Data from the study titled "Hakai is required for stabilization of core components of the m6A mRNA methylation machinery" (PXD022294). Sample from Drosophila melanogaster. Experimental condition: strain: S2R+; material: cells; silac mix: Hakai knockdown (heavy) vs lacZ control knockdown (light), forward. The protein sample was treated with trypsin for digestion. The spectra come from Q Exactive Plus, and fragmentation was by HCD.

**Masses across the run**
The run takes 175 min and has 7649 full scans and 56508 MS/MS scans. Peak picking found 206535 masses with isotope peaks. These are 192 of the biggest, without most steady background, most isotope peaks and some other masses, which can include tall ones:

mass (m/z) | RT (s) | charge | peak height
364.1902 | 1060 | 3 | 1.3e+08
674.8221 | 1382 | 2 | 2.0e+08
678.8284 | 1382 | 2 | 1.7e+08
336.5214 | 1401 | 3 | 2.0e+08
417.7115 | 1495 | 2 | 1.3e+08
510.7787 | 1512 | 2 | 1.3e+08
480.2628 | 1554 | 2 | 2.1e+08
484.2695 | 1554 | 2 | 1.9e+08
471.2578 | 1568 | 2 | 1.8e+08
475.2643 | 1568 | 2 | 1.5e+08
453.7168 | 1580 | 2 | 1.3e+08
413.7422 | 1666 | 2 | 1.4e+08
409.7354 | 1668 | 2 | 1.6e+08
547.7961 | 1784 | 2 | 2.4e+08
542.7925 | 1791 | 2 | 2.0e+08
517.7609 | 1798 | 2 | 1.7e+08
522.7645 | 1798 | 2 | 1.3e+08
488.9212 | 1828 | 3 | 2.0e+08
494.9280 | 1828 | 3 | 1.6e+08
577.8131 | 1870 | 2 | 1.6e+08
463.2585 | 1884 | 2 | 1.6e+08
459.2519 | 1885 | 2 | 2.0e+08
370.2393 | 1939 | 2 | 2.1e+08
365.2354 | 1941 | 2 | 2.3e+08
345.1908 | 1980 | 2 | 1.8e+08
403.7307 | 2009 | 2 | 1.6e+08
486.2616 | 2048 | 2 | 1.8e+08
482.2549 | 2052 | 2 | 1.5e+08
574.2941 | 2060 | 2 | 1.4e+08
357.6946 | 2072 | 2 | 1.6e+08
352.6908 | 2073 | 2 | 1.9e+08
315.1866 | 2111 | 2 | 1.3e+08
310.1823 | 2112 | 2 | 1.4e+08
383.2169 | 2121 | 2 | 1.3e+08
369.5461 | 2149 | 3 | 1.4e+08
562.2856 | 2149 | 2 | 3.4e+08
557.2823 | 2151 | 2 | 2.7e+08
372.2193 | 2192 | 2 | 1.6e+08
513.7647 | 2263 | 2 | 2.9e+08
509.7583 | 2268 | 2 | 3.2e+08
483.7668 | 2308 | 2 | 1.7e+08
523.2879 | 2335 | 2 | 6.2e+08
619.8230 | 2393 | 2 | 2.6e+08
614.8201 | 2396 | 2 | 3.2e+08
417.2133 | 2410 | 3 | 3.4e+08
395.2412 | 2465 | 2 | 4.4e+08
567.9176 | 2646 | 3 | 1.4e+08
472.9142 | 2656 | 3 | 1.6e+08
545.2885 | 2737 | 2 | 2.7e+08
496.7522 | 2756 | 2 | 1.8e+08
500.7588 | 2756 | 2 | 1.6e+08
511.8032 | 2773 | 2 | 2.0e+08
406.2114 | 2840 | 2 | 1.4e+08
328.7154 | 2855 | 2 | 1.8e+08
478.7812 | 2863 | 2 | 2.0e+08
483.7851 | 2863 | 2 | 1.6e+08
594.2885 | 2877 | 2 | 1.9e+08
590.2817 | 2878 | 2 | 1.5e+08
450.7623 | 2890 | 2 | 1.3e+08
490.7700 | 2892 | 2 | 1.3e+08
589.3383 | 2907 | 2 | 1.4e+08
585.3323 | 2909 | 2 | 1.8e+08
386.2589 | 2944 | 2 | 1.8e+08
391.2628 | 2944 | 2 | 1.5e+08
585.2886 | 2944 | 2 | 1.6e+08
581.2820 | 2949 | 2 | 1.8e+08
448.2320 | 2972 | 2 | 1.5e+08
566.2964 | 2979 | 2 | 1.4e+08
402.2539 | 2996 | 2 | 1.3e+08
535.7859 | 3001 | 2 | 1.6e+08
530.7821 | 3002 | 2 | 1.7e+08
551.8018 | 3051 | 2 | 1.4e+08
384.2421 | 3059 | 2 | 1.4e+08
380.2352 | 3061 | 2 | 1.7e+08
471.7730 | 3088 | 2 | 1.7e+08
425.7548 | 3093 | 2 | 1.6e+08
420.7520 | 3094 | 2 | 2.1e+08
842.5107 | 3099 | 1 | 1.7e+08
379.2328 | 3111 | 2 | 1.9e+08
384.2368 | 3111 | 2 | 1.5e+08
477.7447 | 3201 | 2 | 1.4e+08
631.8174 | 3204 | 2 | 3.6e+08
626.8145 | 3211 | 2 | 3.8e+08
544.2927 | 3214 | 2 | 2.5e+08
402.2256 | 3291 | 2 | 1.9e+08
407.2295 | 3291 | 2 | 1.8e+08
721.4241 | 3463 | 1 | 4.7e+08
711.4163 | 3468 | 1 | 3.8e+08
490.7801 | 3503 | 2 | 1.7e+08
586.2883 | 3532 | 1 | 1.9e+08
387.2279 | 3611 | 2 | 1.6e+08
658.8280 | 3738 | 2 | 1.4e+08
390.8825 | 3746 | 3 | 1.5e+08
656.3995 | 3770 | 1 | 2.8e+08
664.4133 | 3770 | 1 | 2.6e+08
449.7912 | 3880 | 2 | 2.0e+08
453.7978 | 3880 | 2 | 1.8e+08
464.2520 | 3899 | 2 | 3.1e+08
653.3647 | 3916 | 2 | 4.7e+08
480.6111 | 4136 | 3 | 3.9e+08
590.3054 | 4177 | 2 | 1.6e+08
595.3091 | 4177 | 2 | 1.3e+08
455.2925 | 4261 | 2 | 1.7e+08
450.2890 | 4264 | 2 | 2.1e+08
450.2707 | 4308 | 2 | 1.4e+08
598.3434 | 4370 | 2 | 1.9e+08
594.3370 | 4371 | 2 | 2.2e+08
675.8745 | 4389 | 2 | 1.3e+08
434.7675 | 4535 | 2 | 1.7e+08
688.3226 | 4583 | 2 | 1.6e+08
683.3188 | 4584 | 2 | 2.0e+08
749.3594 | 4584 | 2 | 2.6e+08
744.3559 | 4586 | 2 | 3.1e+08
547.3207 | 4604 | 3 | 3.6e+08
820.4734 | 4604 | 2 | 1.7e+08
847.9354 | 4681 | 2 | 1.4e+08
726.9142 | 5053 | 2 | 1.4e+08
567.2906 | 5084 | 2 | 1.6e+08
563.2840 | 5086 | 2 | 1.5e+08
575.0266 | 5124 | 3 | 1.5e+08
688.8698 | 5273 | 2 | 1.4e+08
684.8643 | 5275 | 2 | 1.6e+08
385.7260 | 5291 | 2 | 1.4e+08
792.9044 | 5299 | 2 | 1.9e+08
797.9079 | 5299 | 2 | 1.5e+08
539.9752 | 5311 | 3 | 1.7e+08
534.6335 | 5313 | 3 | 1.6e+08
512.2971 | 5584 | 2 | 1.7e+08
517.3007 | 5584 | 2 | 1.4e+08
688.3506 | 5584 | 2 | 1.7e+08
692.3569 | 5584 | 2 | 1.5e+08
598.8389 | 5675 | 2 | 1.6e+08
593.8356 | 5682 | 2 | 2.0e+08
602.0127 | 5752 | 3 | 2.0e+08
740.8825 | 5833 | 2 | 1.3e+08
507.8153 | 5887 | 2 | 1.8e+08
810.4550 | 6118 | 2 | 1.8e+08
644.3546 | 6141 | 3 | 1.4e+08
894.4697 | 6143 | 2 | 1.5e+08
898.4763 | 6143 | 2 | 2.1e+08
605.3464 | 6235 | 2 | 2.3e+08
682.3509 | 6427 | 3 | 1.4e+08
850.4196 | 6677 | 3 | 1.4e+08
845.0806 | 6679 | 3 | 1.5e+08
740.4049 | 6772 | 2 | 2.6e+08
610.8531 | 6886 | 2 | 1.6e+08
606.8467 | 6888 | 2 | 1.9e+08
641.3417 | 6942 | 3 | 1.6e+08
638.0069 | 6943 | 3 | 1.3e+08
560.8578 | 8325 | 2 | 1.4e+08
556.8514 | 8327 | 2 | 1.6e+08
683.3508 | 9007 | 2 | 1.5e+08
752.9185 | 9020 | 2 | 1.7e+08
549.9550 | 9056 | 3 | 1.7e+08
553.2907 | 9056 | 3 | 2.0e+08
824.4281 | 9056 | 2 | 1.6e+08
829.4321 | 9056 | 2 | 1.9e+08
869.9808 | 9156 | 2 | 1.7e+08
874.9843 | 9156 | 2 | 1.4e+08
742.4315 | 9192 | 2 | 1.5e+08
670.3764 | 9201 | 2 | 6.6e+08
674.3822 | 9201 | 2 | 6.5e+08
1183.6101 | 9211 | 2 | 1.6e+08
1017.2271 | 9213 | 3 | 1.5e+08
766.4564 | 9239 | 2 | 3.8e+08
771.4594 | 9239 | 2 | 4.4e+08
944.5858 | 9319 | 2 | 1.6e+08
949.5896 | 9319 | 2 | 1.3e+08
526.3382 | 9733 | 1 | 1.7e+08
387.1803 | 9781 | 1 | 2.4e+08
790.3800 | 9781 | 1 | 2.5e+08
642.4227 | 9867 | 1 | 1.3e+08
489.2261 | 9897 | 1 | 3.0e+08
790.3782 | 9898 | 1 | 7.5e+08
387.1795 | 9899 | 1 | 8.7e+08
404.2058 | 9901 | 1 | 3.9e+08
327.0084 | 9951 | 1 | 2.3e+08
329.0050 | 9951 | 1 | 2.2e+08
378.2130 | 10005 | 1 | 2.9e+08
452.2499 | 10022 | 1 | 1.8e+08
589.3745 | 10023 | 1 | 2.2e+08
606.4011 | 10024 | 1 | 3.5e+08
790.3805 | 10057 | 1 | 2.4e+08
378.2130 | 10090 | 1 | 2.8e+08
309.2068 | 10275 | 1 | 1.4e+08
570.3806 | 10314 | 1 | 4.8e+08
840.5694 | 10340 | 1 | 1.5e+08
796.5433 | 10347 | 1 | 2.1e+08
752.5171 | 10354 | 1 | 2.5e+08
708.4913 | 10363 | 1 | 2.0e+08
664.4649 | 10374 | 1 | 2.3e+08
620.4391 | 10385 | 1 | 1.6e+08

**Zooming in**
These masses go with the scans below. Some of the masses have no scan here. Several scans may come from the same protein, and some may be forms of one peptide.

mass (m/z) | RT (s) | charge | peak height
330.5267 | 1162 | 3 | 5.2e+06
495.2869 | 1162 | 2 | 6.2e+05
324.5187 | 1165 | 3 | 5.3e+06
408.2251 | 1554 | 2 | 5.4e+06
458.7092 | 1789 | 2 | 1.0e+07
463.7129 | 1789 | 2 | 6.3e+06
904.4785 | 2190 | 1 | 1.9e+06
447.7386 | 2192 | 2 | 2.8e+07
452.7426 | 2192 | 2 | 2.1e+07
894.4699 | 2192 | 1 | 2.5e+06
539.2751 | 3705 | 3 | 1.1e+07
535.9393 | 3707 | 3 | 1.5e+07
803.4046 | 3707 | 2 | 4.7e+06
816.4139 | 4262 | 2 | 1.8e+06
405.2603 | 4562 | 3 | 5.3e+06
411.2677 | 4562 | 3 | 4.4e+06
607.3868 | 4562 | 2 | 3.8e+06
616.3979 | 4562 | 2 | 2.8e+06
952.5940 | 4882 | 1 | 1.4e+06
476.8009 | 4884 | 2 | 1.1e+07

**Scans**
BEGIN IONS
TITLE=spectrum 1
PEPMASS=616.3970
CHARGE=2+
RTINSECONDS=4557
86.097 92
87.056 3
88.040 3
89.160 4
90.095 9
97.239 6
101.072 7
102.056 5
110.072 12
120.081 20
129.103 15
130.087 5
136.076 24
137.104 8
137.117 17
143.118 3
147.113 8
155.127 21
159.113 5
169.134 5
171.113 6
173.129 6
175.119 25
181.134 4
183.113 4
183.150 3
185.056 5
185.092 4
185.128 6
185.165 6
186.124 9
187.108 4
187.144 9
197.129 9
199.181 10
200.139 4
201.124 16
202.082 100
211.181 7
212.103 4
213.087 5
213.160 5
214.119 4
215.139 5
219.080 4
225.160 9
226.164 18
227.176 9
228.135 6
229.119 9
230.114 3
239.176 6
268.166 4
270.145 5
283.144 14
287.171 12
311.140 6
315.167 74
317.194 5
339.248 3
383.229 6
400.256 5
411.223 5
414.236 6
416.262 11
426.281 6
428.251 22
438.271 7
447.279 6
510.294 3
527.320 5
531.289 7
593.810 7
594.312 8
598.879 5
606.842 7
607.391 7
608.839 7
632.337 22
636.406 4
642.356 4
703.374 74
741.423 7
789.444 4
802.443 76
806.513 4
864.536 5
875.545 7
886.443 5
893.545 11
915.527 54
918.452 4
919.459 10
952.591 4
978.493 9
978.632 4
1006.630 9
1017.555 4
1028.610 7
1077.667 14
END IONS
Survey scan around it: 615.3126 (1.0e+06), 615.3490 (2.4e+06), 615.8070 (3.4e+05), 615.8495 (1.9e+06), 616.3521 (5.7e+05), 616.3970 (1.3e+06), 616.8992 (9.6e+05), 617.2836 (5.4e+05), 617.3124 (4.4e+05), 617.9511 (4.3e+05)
ID: LR(+10.01)GSLVGLSLAK(+8.01) (60%)
Explained peaks:
| m/z | ion |
|---|---|
| 86.097 | imm L/I |
| 137.117 | y1-H2O |
| 155.127 | y1 |
| 226.164 | y2 |
| 339.248 | y3 |
| 426.281 | y4 |
| 438.271 | b9-H2O^2+ |
| 447.279 | b9^2+ |
| 607.391 | precursor-H2O^2+ |
| 636.406 | b6 |
| 806.513 | b8 |
| 893.545 | b9 |
| 952.591 | y10 |
| 978.632 | a10 |
| 1006.630 | b10 |
| 1077.667 | b11 |

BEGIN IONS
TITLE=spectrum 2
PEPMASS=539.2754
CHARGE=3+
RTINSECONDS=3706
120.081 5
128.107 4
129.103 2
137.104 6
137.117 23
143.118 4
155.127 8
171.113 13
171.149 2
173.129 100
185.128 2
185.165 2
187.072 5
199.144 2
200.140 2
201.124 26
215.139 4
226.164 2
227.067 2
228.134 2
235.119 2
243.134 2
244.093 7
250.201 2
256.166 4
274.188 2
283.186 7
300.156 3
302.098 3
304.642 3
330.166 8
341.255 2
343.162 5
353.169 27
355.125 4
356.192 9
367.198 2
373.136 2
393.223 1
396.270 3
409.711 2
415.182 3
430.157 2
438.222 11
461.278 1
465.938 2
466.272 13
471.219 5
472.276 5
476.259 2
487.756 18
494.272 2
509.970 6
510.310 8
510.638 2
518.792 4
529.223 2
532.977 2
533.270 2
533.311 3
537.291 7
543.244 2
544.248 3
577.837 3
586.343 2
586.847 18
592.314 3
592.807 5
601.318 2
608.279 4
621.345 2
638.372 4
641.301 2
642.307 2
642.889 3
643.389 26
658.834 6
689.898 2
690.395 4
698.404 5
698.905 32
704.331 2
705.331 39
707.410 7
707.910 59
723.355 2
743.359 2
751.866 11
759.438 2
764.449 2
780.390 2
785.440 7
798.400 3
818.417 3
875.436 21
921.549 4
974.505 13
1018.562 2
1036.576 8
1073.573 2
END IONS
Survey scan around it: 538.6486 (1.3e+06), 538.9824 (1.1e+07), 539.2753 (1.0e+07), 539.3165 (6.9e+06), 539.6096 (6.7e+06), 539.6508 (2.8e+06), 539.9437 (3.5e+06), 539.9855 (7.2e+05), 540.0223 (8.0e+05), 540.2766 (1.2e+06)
ID: LGEDQVVGLPHDGNR(+10.01) (99%)
Explained peaks:
| m/z | ion |
|---|---|
| 143.118 | a2 |
| 171.113 | b2 |
| 185.128 | y1 |
| 256.166 | int VVG |
| 300.156 | b3 |
| 302.098 | int GED |
| 304.642 | y5^2+ |
| 343.162 | int DQV |
| 353.169 | y6^2+ |
| 355.125 | int EDQ-H2O |
| 356.192 | y3 |
| 373.136 | int EDQ |
| 409.711 | y7^2+ |
| 415.182 | b4 |
| 430.157 | int GEDQ |
| 438.222 | y8^2+ |
| 471.219 | y4 |
| 487.756 | y9^2+ |
| 533.270 | precursor-H2O^3+ |
| 537.291 | y10^2+ |
| 543.244 | b5 |
| 592.314 | y11-H2O^2+ |
| 592.807 | y11-NH3^2+ |
| 601.318 | y11^2+ |
| 608.279 | y5 |
| 642.307 | b6 |
| 658.834 | y12^2+ |
| 705.331 | y6 |
| 723.355 | y13^2+ |
| 743.359 | y14-NH3^2+ |
| 751.866 | y14^2+ |
| 780.390 | b8-H2O |
| 798.400 | b8 |
| 818.417 | y7 |
| 875.436 | y8 |
| 974.505 | y9 |
| 1073.573 | y10 |

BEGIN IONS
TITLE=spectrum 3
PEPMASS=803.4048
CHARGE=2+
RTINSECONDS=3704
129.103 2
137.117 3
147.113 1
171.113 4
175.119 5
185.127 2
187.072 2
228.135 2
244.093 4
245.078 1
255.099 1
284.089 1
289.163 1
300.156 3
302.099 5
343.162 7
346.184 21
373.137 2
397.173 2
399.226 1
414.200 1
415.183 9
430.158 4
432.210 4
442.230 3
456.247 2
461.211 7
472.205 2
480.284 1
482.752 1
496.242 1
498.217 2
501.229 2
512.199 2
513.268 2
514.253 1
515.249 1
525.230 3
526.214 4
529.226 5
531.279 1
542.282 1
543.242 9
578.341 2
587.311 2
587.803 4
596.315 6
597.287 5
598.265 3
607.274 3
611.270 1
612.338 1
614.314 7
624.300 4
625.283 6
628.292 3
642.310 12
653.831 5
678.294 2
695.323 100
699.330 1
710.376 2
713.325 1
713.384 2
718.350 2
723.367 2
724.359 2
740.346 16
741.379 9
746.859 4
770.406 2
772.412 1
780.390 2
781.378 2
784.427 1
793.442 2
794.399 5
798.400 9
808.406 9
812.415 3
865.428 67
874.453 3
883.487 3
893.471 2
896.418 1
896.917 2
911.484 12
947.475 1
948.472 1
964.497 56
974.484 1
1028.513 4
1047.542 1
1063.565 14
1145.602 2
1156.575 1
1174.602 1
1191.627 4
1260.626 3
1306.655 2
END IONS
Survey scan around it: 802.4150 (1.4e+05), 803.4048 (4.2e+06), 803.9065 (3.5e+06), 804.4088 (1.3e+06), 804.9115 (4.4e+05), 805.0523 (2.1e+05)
Compared with scan 2, the neutral mass is about 10.01 Da lighter. The peaks in common include that scan's b2, b3, b4, b5, b6 and b8. Shifted by that mass: that scan's y1 to 175.119, y3 to 346.184, y4 to 461.211, y5 to 598.265, y6 to 695.323.
ID: LGEDQVVGLPHDGNR (99%)
Explained peaks:
| m/z | ion |
|---|---|
| 171.113 | b2 |
| 175.119 | y1 |
| 187.072 | int GE |
| 228.135 | int QV |
| 244.093 | int DQ |
| 245.078 | int ED |
| 284.089 | int GED-H2O |
| 289.163 | y2 |
| 300.156 | b3 |
| 302.099 | int GED |
| 343.162 | int DQV |
| 346.184 | y3 |
| 373.137 | int EDQ |
| 397.173 | b4-H2O |
| 415.183 | b4 |
| 430.158 | int GEDQ |
| 442.230 | int DQVV |
| 461.211 | y4 |
| 472.205 | int EDQV |
| 482.752 | y9^2+ |
| 515.249 | a5 |
| 525.230 | b5-H2O |
| 526.214 | b5-NH3 |
| 543.242 | b5 |
| 587.311 | y11-H2O^2+ |
| 587.803 | y11-NH3^2+ |
| 596.315 | y11^2+ |
| 598.265 | y5 |
| 614.314 | a6 |
| 624.300 | b6-H2O |
| 625.283 | b6-NH3 |
| 642.310 | b6 |
| 653.831 | y12^2+ |
| 678.294 | y6-NH3 |
| 695.323 | y6 |
| 713.384 | a7 |
| 718.350 | y13^2+ |
| 723.367 | b7-H2O |
| 741.379 | b7 |
| 746.859 | y14^2+ |
| 770.406 | a8 |
| 780.390 | b8-H2O |
| 781.378 | b8-NH3 |
| 794.399 | precursor-H2O^2+ |
| 798.400 | b8 |
| 808.406 | y7 |
| 865.428 | y8 |
| 883.487 | a9 |
| 893.471 | b9-H2O |
| 911.484 | b9 |
| 947.475 | y9-NH3 |
| 948.472 | y9-NH3 isotope |
| 964.497 | y9 |
| 1063.565 | y10 |
| 1145.602 | b11 |
| 1174.602 | y11-NH3 |
| 1191.627 | y11 |
| 1260.626 | b12 |
| 1306.655 | y12 |

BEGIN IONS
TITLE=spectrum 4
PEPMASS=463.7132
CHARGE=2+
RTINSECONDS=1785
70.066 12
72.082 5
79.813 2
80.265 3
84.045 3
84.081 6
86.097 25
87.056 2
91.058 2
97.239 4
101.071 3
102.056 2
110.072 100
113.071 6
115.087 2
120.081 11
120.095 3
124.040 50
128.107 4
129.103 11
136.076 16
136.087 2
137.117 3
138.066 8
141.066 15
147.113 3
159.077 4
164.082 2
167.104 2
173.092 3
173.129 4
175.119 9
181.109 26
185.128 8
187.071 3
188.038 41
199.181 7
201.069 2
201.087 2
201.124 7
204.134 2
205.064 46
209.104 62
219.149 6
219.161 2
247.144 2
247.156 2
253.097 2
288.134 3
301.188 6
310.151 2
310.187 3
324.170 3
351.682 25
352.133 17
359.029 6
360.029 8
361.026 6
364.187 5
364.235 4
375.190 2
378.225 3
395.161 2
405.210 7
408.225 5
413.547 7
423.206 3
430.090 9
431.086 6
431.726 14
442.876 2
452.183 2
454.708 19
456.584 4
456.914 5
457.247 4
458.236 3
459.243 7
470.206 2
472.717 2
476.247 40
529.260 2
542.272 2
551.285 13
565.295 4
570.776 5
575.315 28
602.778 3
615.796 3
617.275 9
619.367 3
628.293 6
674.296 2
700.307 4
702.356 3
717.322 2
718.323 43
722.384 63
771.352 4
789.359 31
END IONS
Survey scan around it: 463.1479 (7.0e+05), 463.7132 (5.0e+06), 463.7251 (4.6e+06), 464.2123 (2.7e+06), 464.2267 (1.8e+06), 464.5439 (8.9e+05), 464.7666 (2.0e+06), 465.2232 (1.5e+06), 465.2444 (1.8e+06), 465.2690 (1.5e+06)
ID: HATFGC(+125.05)R(+10.01) (98%)
Explained peaks:
| m/z | ion |
|---|---|
| 110.072 | imm H |
| 120.081 | imm F |
| 181.109 | a2 |
| 185.128 | y1 |
| 209.104 | b2 |
| 310.151 | b3 |
| 454.708 | precursor-H2O^2+ |
| 470.206 | y3 |
| 617.275 | y4 |
| 700.307 | y5-H2O |
| 718.323 | y5 |
| 771.352 | y6-H2O |
| 789.359 | y6 |

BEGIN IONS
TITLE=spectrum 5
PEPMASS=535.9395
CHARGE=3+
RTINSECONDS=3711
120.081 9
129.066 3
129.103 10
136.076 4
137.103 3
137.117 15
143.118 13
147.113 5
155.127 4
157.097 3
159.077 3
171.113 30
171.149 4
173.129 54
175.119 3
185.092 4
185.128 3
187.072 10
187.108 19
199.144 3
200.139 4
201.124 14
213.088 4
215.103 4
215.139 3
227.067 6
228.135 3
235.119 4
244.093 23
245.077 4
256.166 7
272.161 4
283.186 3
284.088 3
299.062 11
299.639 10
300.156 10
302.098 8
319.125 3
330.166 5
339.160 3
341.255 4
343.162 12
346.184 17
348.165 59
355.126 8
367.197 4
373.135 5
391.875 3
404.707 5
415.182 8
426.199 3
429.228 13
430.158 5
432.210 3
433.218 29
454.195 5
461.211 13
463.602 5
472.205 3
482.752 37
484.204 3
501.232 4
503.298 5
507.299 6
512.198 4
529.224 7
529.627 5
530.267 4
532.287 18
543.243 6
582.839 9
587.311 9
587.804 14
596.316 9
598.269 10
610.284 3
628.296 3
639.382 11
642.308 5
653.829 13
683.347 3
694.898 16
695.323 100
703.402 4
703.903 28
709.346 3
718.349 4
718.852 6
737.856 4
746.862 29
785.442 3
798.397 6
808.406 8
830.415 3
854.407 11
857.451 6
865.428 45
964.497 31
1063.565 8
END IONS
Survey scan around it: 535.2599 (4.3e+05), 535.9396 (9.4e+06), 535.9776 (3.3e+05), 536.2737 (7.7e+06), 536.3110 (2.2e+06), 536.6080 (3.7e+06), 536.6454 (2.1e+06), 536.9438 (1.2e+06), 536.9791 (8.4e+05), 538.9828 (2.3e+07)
Same neutral mass as scan 3, at another charge and at about the same time. Shared peaks include scan 3's y8, y9, y9^2+, y10, y11^2+, y12^2+, y13^2+ and y14^2+.
ID: LGEDQVVGLPHDGNR (99%)
Explained peaks:
| m/z | ion |
|---|---|
| 129.103 | int VG-CO |
| 143.118 | a2 |
| 157.097 | int VG |
| 159.077 | int GE-CO |
| 171.113 | b2 |
| 171.149 | int VV-CO |
| 175.119 | y1 |
| 187.072 | int GE |
| 199.144 | int VV |
| 200.139 | int QV-CO |
| 227.067 | int ED-H2O |
| 228.135 | int QV |
| 235.119 | int PH |
| 244.093 | int DQ |
| 245.077 | int ED |
| 256.166 | int VVG |
| 272.161 | a3 |
| 284.088 | int GED-H2O |
| 299.639 | y5^2+ |
| 300.156 | b3 |
| 302.098 | int GED |
| 339.160 | y6-H2O^2+ |
| 343.162 | int DQV |
| 346.184 | y3 |
| 348.165 | y6^2+ |
| 355.126 | int EDQ-H2O |
| 373.135 | int EDQ |
| 404.707 | y7^2+ |
| 415.182 | b4 |
| 430.158 | int GEDQ |
| 433.218 | y8^2+ |
| 461.211 | y4 |
| 472.205 | int EDQV |
| 482.752 | y9^2+ |
| 530.267 | precursor-NH3^3+ |
| 532.287 | y10^2+ |
| 543.243 | b5 |
| 587.311 | y11-H2O^2+ |
| 587.804 | y11-NH3^2+ |
| 596.316 | y11^2+ |
| 598.269 | y5 |
| 642.308 | b6 |
| 653.829 | y12^2+ |
| 695.323 | y6 |
| 709.346 | y13-H2O^2+ |
| 718.349 | y13^2+ |
| 718.852 | y13^2+ isotope |
| 737.856 | y14-H2O^2+ |
| 746.862 | y14^2+ |
| 798.397 | b8 |
| 808.406 | y7 |
| 865.428 | y8 |
| 964.497 | y9 |
| 1063.565 | y10 |

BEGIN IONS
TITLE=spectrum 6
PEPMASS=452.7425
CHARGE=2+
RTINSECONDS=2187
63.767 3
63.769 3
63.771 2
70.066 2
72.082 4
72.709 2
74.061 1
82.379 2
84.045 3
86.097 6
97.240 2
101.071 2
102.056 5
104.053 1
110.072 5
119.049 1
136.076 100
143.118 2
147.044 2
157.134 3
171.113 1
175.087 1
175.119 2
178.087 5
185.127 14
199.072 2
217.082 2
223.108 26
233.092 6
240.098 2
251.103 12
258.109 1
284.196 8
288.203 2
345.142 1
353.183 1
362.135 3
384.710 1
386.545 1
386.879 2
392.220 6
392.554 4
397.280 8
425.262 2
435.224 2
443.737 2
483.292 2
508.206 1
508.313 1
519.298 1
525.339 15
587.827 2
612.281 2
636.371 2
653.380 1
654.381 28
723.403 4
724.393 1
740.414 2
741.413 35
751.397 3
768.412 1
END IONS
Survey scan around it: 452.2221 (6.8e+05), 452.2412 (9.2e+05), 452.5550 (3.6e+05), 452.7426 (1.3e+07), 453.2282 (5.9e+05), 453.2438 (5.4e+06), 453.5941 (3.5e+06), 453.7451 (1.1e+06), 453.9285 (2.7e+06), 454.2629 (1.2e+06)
ID: YSEQLVR(+10.01) (99%)
Explained peaks:
| m/z | ion |
|---|---|
| 72.082 | imm V |
| 84.045 | imm E-H2O |
| 86.097 | imm L/I |
| 101.071 | imm Q |
| 102.056 | imm E |
| 136.076 | imm Y |
| 185.127 | y1 |
| 199.072 | int SE-H2O |
| 217.082 | int SE |
| 223.108 | a2 |
| 233.092 | b2-H2O |
| 240.098 | int EQ-H2O |
| 251.103 | b2 |
| 258.109 | int EQ |
| 284.196 | y2 |
| 345.142 | int SEQ |
| 362.135 | b3-H2O |
| 397.280 | y3 |
| 443.737 | precursor-H2O^2+ |
| 508.206 | b4 |
| 508.313 | y4-NH3 |
| 525.339 | y4 |
| 636.371 | y5-H2O |
| 654.381 | y5 |
| 723.403 | y6-H2O |
| 724.393 | y6-NH3 |
| 741.413 | y6 |

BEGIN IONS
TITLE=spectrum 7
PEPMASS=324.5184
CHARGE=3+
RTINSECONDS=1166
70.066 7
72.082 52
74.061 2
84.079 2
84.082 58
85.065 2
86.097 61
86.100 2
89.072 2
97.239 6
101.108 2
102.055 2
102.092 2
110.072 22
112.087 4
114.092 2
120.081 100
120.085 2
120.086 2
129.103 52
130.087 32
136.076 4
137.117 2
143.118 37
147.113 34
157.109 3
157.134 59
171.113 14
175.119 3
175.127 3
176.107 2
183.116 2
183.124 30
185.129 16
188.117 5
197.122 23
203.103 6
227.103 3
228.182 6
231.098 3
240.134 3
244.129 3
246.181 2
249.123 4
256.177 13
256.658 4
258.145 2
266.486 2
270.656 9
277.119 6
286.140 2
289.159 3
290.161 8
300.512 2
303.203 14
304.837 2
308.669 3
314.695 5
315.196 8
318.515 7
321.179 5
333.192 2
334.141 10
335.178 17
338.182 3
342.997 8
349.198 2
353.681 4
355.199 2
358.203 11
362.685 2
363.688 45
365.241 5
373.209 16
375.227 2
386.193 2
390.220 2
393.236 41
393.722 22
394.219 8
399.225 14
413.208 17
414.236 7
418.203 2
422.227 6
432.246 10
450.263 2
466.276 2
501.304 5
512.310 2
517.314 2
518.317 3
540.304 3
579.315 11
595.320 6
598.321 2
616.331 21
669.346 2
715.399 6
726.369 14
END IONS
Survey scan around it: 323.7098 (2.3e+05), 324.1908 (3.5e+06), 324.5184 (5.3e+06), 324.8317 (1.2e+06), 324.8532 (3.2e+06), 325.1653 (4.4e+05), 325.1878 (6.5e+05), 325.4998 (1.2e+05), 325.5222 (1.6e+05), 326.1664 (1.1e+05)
ID: RVHFEGVK (99%)
Explained peaks:
| m/z | ion |
|---|---|
| 72.082 | imm V |
| 74.061 | y1^2+ |
| 84.082 | imm K-NH3 |
| 101.108 | imm K |
| 102.055 | imm E |
| 110.072 | imm H |
| 112.087 | imm R-NH3 |
| 120.081 | imm F |
| 129.103 | y1-H2O |
| 130.087 | y1-NH3 |
| 147.113 | y1 |
| 188.117 | b3-H2O^2+ |
| 197.122 | b3^2+ |
| 228.182 | a2 |
| 246.181 | y2 |
| 249.123 | int FE-CO |
| 256.177 | b2 |
| 270.656 | b4^2+ |
| 277.119 | int FE |
| 286.140 | int EGV |
| 290.161 | y5^2+ |
| 303.203 | y3 |
| 318.515 | precursor-H2O^3+ |
| 334.141 | int FEG |
| 335.178 | b5^2+ |
| 363.688 | b6^2+ |
| 365.241 | a3 |
| 375.227 | b3-H2O |
| 393.236 | b3 |
| 414.236 | y4-H2O |
| 432.246 | y4 |
| 512.310 | a4 |
| 540.304 | b4 |
| 579.315 | y5 |
| 669.346 | b5 |
| 726.369 | b6 |
Looks chimeric with: AIAVDKPEK, charge 3, m/z 324.19; its peaks: b2 185.129, y3 373.209, y4 501.304, y5 616.331, y6 715.399

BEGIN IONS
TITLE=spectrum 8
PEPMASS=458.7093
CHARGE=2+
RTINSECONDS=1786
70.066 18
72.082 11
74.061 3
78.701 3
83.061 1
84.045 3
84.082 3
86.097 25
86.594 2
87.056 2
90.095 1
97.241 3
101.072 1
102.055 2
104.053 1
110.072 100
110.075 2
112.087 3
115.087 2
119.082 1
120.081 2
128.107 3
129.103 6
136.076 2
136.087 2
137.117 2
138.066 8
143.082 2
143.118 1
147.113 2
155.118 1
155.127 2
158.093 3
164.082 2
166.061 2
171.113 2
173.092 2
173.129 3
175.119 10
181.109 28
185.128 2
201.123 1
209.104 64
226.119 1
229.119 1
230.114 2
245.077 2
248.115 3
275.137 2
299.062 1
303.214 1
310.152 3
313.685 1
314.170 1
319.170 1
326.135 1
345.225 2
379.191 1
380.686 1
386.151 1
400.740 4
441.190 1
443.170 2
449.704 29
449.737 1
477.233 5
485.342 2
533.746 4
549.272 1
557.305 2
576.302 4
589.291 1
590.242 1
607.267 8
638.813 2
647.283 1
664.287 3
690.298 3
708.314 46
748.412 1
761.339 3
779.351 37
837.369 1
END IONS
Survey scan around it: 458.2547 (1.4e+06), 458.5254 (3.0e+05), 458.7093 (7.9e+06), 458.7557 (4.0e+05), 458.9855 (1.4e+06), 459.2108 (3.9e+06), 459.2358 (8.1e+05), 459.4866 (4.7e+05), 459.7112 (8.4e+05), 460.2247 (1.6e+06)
Against scan 4, this peptide measures about 10.01 Da lighter. Recurring here: scan 4's b2 and b3. Shifted by that mass: scan 4's y1 to 175.119, y4 to 607.267, y5 to 708.314, y6 to 779.351.
ID: HATFGC(+125.05)R (98%)
Explained peaks:
| m/z | ion |
|---|---|
| 74.061 | imm T |
| 110.072 | imm H |
| 112.087 | imm R-NH3 |
| 120.081 | imm F |
| 158.093 | y1-NH3 |
| 173.092 | int AT |
| 175.119 | y1 |
| 181.109 | a2 |
| 209.104 | b2 |
| 310.152 | b3 |
| 386.151 | y2-NH3 |
| 443.170 | y3-NH3 |
| 449.704 | precursor-H2O^2+ |
| 590.242 | y4-NH3 |
| 607.267 | y4 |
| 690.298 | y5-H2O |
| 708.314 | y5 |
| 761.339 | y6-H2O |
| 779.351 | y6 |

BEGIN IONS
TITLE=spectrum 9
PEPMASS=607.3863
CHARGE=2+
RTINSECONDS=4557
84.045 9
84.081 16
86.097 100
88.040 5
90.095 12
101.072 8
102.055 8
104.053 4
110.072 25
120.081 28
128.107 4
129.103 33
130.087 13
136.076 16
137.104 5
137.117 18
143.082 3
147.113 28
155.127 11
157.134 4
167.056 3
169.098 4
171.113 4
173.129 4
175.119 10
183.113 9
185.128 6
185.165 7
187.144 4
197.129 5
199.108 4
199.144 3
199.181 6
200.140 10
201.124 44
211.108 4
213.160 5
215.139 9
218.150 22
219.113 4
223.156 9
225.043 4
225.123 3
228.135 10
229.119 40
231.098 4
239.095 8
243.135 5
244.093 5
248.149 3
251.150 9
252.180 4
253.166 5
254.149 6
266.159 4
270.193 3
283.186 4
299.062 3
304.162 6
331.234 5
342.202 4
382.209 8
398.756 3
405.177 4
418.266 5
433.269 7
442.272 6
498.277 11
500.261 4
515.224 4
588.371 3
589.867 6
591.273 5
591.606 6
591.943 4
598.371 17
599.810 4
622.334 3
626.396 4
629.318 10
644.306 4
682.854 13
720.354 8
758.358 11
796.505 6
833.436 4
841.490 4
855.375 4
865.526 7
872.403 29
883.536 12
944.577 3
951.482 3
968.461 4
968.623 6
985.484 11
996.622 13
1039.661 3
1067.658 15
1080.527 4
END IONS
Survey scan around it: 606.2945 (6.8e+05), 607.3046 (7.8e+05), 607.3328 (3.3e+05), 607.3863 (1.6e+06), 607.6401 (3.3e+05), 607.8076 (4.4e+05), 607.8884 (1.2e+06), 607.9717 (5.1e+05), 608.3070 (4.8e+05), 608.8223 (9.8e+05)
ID: LRGSLVGLSLAK (99%)
Explained peaks:
| m/z | ion |
|---|---|
| 84.081 | imm K-NH3 |
| 86.097 | imm L/I |
| 129.103 | y1-H2O |
| 130.087 | y1-NH3 |
| 147.113 | y1 |
| 200.140 | y2-H2O |
| 201.124 | y2-NH3 |
| 218.150 | y2 |
| 252.180 | b2-H2O |
| 253.166 | b2-NH3 |
| 270.193 | b2 |
| 331.234 | y3 |
| 398.756 | b8^2+ |
| 418.266 | y4 |
| 433.269 | b9-H2O^2+ |
| 442.272 | b9^2+ |
| 588.371 | y6 |
| 626.396 | b6 |
| 796.505 | b8 |
| 865.526 | b9-H2O |
| 883.536 | b9 |
| 944.577 | y10 |
| 968.623 | a10 |
| 996.622 | b10 |
| 1039.661 | a11 |
| 1067.658 | b11 |

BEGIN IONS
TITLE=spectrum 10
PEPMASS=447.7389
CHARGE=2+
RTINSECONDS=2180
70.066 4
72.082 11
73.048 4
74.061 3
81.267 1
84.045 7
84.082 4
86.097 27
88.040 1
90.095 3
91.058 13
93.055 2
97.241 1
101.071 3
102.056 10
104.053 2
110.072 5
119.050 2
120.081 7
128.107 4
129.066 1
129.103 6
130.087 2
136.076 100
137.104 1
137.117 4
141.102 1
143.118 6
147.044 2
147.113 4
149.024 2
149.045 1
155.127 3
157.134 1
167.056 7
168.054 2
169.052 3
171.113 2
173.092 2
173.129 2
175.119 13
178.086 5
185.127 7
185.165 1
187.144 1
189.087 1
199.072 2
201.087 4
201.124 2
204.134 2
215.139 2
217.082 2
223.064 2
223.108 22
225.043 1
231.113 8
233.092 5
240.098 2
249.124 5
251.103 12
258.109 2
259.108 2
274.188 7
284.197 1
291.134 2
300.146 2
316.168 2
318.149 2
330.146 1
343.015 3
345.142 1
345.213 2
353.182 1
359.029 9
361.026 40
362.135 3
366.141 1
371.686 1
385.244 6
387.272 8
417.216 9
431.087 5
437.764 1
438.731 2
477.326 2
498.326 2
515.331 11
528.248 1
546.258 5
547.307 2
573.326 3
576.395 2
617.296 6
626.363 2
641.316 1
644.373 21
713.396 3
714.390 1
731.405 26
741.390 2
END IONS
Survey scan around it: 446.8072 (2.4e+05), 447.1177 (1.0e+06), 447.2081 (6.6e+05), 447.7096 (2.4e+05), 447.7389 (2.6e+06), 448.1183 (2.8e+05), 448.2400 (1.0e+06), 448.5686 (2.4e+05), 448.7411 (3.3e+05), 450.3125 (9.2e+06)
Compared with scan 6, the neutral mass is about 10.01 Da lighter. Shared peaks include that scan's b2. Shifted by that mass: that scan's y1 to 175.119, y2 to 274.188, y3 to 387.272, y4 to 515.331, y5 to 644.373.
ID: YSEQLVR (99%)
Explained peaks:
| m/z | ion |
|---|---|
| 72.082 | imm V |
| 84.045 | imm E-H2O |
| 86.097 | imm L/I |
| 101.071 | imm Q |
| 102.056 | imm E |
| 136.076 | imm Y |
| 175.119 | y1 |
| 189.087 | int SE-CO |
| 199.072 | int SE-H2O |
| 217.082 | int SE |
| 223.108 | a2 |
| 233.092 | b2-H2O |
| 240.098 | int EQ-H2O |
| 251.103 | b2 |
| 258.109 | int EQ |
| 274.188 | y2 |
| 345.142 | int SEQ |
| 362.135 | b3-H2O |
| 387.272 | y3 |
| 438.731 | precursor-H2O^2+ |
| 515.331 | y4 |
| 626.363 | y5-H2O |
| 644.373 | y5 |
| 713.396 | y6-H2O |
| 731.405 | y6 |

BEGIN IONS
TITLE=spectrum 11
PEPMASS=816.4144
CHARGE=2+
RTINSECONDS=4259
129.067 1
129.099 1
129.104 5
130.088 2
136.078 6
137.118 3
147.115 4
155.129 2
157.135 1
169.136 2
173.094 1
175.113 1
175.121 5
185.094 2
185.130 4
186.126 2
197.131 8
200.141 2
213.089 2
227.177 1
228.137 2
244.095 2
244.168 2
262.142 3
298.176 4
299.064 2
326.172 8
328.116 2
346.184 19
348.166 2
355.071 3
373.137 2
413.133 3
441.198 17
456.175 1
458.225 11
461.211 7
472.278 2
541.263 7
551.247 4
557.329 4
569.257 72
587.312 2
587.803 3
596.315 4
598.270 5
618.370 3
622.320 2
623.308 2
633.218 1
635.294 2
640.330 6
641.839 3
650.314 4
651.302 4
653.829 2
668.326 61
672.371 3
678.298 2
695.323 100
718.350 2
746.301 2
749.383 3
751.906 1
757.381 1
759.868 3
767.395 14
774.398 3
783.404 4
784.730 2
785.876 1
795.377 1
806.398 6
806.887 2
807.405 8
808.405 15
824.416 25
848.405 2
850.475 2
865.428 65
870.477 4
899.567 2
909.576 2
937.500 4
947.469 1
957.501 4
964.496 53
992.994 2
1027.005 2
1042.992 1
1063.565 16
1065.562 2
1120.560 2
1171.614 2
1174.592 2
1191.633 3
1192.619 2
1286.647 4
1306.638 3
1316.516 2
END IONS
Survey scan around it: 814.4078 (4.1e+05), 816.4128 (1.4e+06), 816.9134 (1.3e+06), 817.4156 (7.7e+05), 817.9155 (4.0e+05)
Against scan 5, this peptide measures about 26.02 Da heavier. The peaks in common include that scan's y6, y7, y8, y9, y10, y11^2+, y12^2+ and y13^2+. Moved by the same mass: scan 5's b2 to 197.131, b3 to 326.172, b4 to 441.198, b5 to 569.257, b6 to 668.326.
ID: (+26.02)-LGEDQVVGLPHDGNR (70%)
Explained peaks:
| m/z | ion |
|---|---|
| 169.136 | a2 |
| 175.121 | y1 |
| 197.131 | b2 |
| 200.141 | int QV-CO |
| 228.137 | int QV |
| 244.095 | int DQ |
| 298.176 | a3 |
| 326.172 | b3 |
| 346.184 | y3 |
| 373.137 | int EDQ |
| 441.198 | b4 |
| 461.211 | y4 |
| 541.263 | a5 |
| 551.247 | b5-H2O |
| 569.257 | b5 |
| 587.312 | y11-H2O^2+ |
| 587.803 | y11-NH3^2+ |
| 596.315 | y11^2+ |
| 598.270 | y5 |
| 640.330 | a6 |
| 650.314 | b6-H2O |
| 651.302 | b6-NH3 |
| 653.829 | y12^2+ |
| 668.326 | b6 |
| 678.298 | y6-NH3 |
| 695.323 | y6 |
| 718.350 | y13^2+ |
| 749.383 | b7-H2O |
| 767.395 | b7 |
| 806.398 | b8-H2O |
| 807.405 | precursor-H2O^2+ |
| 808.405 | y7 |
| 824.416 | b8 |
| 848.405 | y8-NH3 |
| 865.428 | y8 |
| 937.500 | b9 |
| 947.469 | y9-NH3 |
| 964.496 | y9 |
| 1063.565 | y10 |
| 1171.614 | b11 |
| 1174.592 | y11-NH3 |
| 1191.633 | y11 |
| 1286.647 | b12 |

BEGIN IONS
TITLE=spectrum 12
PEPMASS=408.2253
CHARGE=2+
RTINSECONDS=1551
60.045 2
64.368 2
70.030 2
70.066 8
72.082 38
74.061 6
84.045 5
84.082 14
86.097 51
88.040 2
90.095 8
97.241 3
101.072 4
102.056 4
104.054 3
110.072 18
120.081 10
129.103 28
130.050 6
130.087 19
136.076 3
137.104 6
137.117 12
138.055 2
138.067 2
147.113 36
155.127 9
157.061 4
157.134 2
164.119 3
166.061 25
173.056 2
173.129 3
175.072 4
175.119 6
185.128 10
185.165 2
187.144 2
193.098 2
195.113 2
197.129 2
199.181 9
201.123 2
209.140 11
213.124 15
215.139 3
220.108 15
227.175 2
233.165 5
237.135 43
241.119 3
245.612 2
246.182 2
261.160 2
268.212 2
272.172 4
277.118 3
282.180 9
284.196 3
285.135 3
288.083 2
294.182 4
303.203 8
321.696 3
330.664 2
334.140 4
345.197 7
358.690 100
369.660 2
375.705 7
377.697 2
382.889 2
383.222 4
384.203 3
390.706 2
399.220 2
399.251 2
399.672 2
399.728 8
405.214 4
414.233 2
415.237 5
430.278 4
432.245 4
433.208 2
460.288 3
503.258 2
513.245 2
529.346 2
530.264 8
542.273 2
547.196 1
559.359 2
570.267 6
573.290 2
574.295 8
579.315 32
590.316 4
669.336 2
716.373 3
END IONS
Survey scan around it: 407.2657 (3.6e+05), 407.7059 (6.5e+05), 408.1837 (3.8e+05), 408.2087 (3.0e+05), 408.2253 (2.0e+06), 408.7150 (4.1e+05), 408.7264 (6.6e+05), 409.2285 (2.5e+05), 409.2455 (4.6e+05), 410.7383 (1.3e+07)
Compared with scan 7, the neutral mass is about 156.10 Da lighter. Recurring here: scan 7's y1, y2, y3, y4 and y5. Moved by the same mass: that scan's b3 to 237.135 (b2 here), b4 to 384.203 (b3 here), b5 to 513.245 (b4 here), b6 to 570.267 (b5 here).
ID: VHFEGVK (99%)
Explained peaks:
| m/z | ion |
|---|---|
| 72.082 | imm V |
| 84.045 | imm E-H2O |
| 84.082 | imm K-NH3 |
| 102.056 | imm E |
| 110.072 | imm H |
| 120.081 | imm F |
| 129.103 | y1-H2O |
| 130.087 | y1-NH3 |
| 147.113 | y1 |
| 209.140 | a2 |
| 237.135 | b2 |
| 246.182 | y2 |
| 277.118 | int FE |
| 285.135 | int HF |
| 303.203 | y3 |
| 334.140 | int FEG |
| 358.690 | y6^2+ |
| 384.203 | b3 |
| 399.220 | precursor-H2O^2+ |
| 414.233 | y4-H2O |
| 432.245 | y4 |
| 433.208 | int FEGV |
| 513.245 | b4 |
| 542.273 | a5 |
| 570.267 | b5 |
| 579.315 | y5 |
| 669.336 | b6 |
| 716.373 | y6 |

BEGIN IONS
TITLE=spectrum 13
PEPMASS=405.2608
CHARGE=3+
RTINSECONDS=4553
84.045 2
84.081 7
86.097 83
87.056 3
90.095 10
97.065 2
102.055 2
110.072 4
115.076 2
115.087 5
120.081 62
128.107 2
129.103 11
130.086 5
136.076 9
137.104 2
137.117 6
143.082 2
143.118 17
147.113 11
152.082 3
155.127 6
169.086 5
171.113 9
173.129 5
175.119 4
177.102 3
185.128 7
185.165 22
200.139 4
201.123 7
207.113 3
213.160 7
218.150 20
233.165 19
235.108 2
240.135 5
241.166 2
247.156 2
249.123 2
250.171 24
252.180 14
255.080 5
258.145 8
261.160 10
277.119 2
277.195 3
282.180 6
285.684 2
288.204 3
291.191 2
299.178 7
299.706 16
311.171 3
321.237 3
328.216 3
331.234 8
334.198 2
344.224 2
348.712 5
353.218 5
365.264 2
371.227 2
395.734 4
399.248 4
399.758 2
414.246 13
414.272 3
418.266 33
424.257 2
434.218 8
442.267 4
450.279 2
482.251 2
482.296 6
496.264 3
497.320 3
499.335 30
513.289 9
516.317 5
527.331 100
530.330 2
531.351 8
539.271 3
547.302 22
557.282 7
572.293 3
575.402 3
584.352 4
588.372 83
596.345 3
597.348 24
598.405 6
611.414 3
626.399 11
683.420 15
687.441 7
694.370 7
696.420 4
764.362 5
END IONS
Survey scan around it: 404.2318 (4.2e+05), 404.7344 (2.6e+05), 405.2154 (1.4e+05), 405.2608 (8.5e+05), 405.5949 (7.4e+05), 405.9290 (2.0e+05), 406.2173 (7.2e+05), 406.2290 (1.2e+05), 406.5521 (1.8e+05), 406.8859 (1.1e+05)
Same neutral mass as scan 9, in a different charge state and at about the same time. The peaks in common include scan 9's b6, y1, y2, y3, y4 and y6.
ID: LRGSLVGLSLAK (99%)
Explained peaks:
| m/z | ion |
|---|---|
| 84.081 | imm K-NH3 |
| 86.097 | imm L/I |
| 129.103 | y1-H2O |
| 130.086 | y1-NH3 |
| 143.118 | int GL-CO |
| 147.113 | y1 |
| 171.113 | int GL |
| 185.128 | int LA |
| 185.165 | int LV-CO |
| 200.139 | y2-H2O |
| 201.123 | y2-NH3 |
| 213.160 | int LV |
| 218.150 | y2 |
| 240.135 | int GSL-H2O |
| 252.180 | b2-H2O |
| 258.145 | int GSL |
| 285.684 | y6-H2O^2+ |
| 331.234 | y3 |
| 344.224 | y7^2+ |
| 371.227 | int GLSL |
| 414.246 | b4 |
| 418.266 | y4 |
| 499.335 | a5 |
| 527.331 | b5 |
| 531.351 | y5 |
| 588.372 | y6 |
| 598.405 | a6 |
| 626.399 | b6 |
| 683.420 | b7 |
| 687.441 | y7 |

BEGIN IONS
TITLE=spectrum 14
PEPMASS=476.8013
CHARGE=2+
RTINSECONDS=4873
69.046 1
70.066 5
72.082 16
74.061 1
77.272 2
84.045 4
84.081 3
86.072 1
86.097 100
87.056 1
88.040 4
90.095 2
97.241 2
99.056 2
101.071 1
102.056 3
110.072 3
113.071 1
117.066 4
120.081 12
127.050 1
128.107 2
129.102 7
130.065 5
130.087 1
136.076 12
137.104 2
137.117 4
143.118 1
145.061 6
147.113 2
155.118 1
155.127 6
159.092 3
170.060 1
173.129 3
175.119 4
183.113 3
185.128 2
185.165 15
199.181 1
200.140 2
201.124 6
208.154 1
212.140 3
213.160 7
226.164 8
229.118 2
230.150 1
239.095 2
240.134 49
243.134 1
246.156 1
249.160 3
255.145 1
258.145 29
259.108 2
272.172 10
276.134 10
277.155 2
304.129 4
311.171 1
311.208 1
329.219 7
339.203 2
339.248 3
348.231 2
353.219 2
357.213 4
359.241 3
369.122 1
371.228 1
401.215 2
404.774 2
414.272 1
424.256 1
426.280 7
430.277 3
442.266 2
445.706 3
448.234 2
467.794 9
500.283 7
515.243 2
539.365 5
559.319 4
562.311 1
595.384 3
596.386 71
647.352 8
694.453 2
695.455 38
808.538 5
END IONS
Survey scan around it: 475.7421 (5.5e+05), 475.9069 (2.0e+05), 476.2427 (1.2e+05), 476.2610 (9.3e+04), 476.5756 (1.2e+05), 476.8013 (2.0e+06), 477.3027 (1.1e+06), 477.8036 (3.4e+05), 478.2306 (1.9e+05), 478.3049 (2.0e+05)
ID: GSLVGLSLAK(+8.01) (99%)
Explained peaks:
| m/z | ion |
|---|---|
| 72.082 | imm V |
| 86.097 | imm L/I |
| 117.066 | a2 |
| 127.050 | b2-H2O |
| 137.117 | y1-H2O |
| 145.061 | b2 |
| 155.127 | y1 |
| 173.129 | int SL-CO |
| 183.113 | int SL-H2O |
| 185.128 | int LA |
| 185.165 | int LV-CO |
| 201.124 | int SL |
| 208.154 | y2-H2O |
| 213.160 | int LV |
| 226.164 | y2 |
| 230.150 | a3 |
| 240.134 | b3-H2O |
| 258.145 | b3 |
| 329.219 | a4 |
| 339.203 | b4-H2O |
| 339.248 | y3 |
| 348.231 | y7^2+ |
| 357.213 | b4 |
| 371.228 | int GLSL |
| 404.774 | y8^2+ |
| 426.280 | y4 |
| 467.794 | precursor-H2O^2+ |
| 539.365 | y5 |
| 596.386 | y6 |
| 695.455 | y7 |
| 808.538 | y8 |

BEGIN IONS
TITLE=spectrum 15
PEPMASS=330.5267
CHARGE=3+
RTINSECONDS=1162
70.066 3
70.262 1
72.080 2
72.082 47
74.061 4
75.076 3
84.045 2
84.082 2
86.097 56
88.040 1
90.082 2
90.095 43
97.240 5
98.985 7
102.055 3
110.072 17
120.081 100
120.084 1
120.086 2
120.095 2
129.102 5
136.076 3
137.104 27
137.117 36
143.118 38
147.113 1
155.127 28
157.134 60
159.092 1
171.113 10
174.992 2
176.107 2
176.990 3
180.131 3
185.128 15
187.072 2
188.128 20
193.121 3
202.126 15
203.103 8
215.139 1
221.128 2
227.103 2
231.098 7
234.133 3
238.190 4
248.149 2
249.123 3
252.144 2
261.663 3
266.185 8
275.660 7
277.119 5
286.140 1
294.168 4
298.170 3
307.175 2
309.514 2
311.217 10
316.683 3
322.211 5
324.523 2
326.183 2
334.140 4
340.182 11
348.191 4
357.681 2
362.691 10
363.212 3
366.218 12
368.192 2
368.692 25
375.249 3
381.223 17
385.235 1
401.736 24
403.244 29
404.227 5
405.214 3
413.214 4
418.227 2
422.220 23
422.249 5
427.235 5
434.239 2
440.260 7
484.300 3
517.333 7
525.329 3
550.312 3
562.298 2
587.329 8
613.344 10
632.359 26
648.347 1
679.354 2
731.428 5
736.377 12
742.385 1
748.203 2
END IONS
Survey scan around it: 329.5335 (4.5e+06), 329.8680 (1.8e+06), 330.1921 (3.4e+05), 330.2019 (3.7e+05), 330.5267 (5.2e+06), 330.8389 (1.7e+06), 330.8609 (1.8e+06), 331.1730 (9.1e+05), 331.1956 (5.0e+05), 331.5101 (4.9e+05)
ID: R(+10.01)VHFEGVK(+8.01) (98%)
Explained peaks:
| m/z | ion |
|---|---|
| 72.082 | imm V |
| 84.045 | imm E-H2O |
| 102.055 | imm E |
| 110.072 | imm H |
| 120.081 | imm F |
| 137.117 | y1-H2O |
| 155.127 | y1 |
| 193.121 | b3-H2O^2+ |
| 202.126 | b3^2+ |
| 238.190 | a2 |
| 266.185 | b2 |
| 275.660 | b4^2+ |
| 286.140 | int EGV |
| 294.168 | y5^2+ |
| 311.217 | y3 |
| 324.523 | precursor-H2O^3+ |
| 334.140 | int FEG |
| 340.182 | b5^2+ |
| 368.692 | b6^2+ |
| 375.249 | a3 |
| 385.235 | b3-H2O |
| 403.244 | b3 |
| 418.227 | b7^2+ |
| 422.249 | y4-H2O |
| 440.260 | y4 |
| 550.312 | b4 |
| 587.329 | y5 |
| 679.354 | b5 |
| 736.377 | b6 |

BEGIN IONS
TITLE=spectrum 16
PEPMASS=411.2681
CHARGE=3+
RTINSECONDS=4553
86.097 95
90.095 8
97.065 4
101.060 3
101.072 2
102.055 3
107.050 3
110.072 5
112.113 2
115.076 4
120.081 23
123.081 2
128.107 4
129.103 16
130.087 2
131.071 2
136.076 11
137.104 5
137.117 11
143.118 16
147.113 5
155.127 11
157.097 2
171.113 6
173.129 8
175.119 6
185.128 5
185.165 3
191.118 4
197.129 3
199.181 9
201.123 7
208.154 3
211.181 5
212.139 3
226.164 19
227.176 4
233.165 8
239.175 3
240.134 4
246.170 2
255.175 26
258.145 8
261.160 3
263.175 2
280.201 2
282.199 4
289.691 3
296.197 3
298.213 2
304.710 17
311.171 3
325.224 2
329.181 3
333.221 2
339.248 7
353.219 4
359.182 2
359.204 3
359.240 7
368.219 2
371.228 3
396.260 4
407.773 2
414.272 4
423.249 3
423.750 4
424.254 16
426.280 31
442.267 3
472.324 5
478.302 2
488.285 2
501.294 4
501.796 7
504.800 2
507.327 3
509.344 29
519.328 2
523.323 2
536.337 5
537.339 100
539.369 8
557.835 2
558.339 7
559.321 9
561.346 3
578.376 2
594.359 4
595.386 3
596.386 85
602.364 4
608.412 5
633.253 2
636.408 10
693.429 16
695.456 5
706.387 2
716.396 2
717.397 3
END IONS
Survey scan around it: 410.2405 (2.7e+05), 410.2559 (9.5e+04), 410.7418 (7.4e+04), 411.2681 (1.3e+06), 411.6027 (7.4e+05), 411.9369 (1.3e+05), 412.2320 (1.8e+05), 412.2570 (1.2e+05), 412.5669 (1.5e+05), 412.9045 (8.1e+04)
Against scan 14, this peptide measures about 279.19 Da heavier. The peaks in common include that scan's y1, y2, y3, y4, y5, y6 and y7. Moved by the same mass: that scan's b2 to 424.254 (b4 here), b3 to 537.339 (b5 here), b4 to 636.408 (b6 here).
ID: LR(+10.01)GSLVGLSLAK(+8.01) (99%)
Explained peaks:
| m/z | ion |
|---|---|
| 86.097 | imm L/I |
| 129.103 | int VG-CO |
| 137.117 | y1-H2O |
| 143.118 | int GL-CO |
| 155.127 | y1 |
| 157.097 | int VG |
| 171.113 | int GL |
| 173.129 | int SL-CO |
| 185.128 | int LA |
| 201.123 | int SL |
| 208.154 | y2-H2O |
| 226.164 | y2 |
| 240.134 | int GSL-H2O |
| 258.145 | int GSL |
| 263.175 | b2-NH3 |
| 280.201 | b2 |
| 289.691 | y6-H2O^2+ |
| 311.171 | int R(+10.01)GS |
| 339.248 | y3 |
| 371.228 | int GLSL |
| 396.260 | y8-NH3^2+ |
| 424.254 | b4 |
| 426.280 | y4 |
| 509.344 | a5 |
| 519.328 | b5-H2O |
| 537.339 | b5 |
| 539.369 | y5 |
| 578.376 | y6-H2O |
| 596.386 | y6 |
| 608.412 | a6 |
| 636.408 | b6 |
| 693.429 | b7 |
| 695.456 | y7 |

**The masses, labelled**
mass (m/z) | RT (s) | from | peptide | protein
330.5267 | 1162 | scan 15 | R(+10.01)VHFEGVK(+8.01) | Egm
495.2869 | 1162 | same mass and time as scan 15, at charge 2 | R(+10.01)VHFEGVK(+8.01) | Egm
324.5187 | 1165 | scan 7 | RVHFEGVK | Egm
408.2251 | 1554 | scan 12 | VHFEGVK | Egm
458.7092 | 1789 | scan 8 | HATFGC(+125.05)R | Egm
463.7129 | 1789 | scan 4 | HATFGC(+125.05)R(+10.01) | Egm
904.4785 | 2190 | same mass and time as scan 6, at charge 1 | YSEQLVR(+10.01) | Egm
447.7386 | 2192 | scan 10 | YSEQLVR | Egm
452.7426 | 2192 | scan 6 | YSEQLVR(+10.01) | Egm
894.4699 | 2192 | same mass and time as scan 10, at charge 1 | YSEQLVR | Egm
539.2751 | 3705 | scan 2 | LGEDQVVGLPHDGNR(+10.01) | Egm
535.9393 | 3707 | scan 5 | LGEDQVVGLPHDGNR | Egm
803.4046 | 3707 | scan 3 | LGEDQVVGLPHDGNR | Egm
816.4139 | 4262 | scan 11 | (+26.02)-LGEDQVVGLPHDGNR (uncertain) | Egm, if the peptide is right
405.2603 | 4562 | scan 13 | LRGSLVGLSLAK | Egm
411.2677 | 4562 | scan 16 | LR(+10.01)GSLVGLSLAK(+8.01) | Egm
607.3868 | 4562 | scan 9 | LRGSLVGLSLAK | Egm
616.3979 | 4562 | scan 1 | LR(+10.01)GSLVGLSLAK(+8.01) (uncertain) | Egm, if the peptide is right
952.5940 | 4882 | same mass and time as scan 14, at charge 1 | GSLVGLSLAK(+8.01) | Egm
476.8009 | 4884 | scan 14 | GSLVGLSLAK(+8.01) | Egm

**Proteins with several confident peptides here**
- Scans 2, 3, 4, 5, 6, 7, 8, 9, 10, 12, 13, 14, 15 and 16: 7 peptides of Complex I assembly factor Egm, mitochondrial (Egm, Q5U117). These scans cover residues 280-286, 292-321 and 325-336 of its 639 residues. Scans 1 and 11 may belong here too.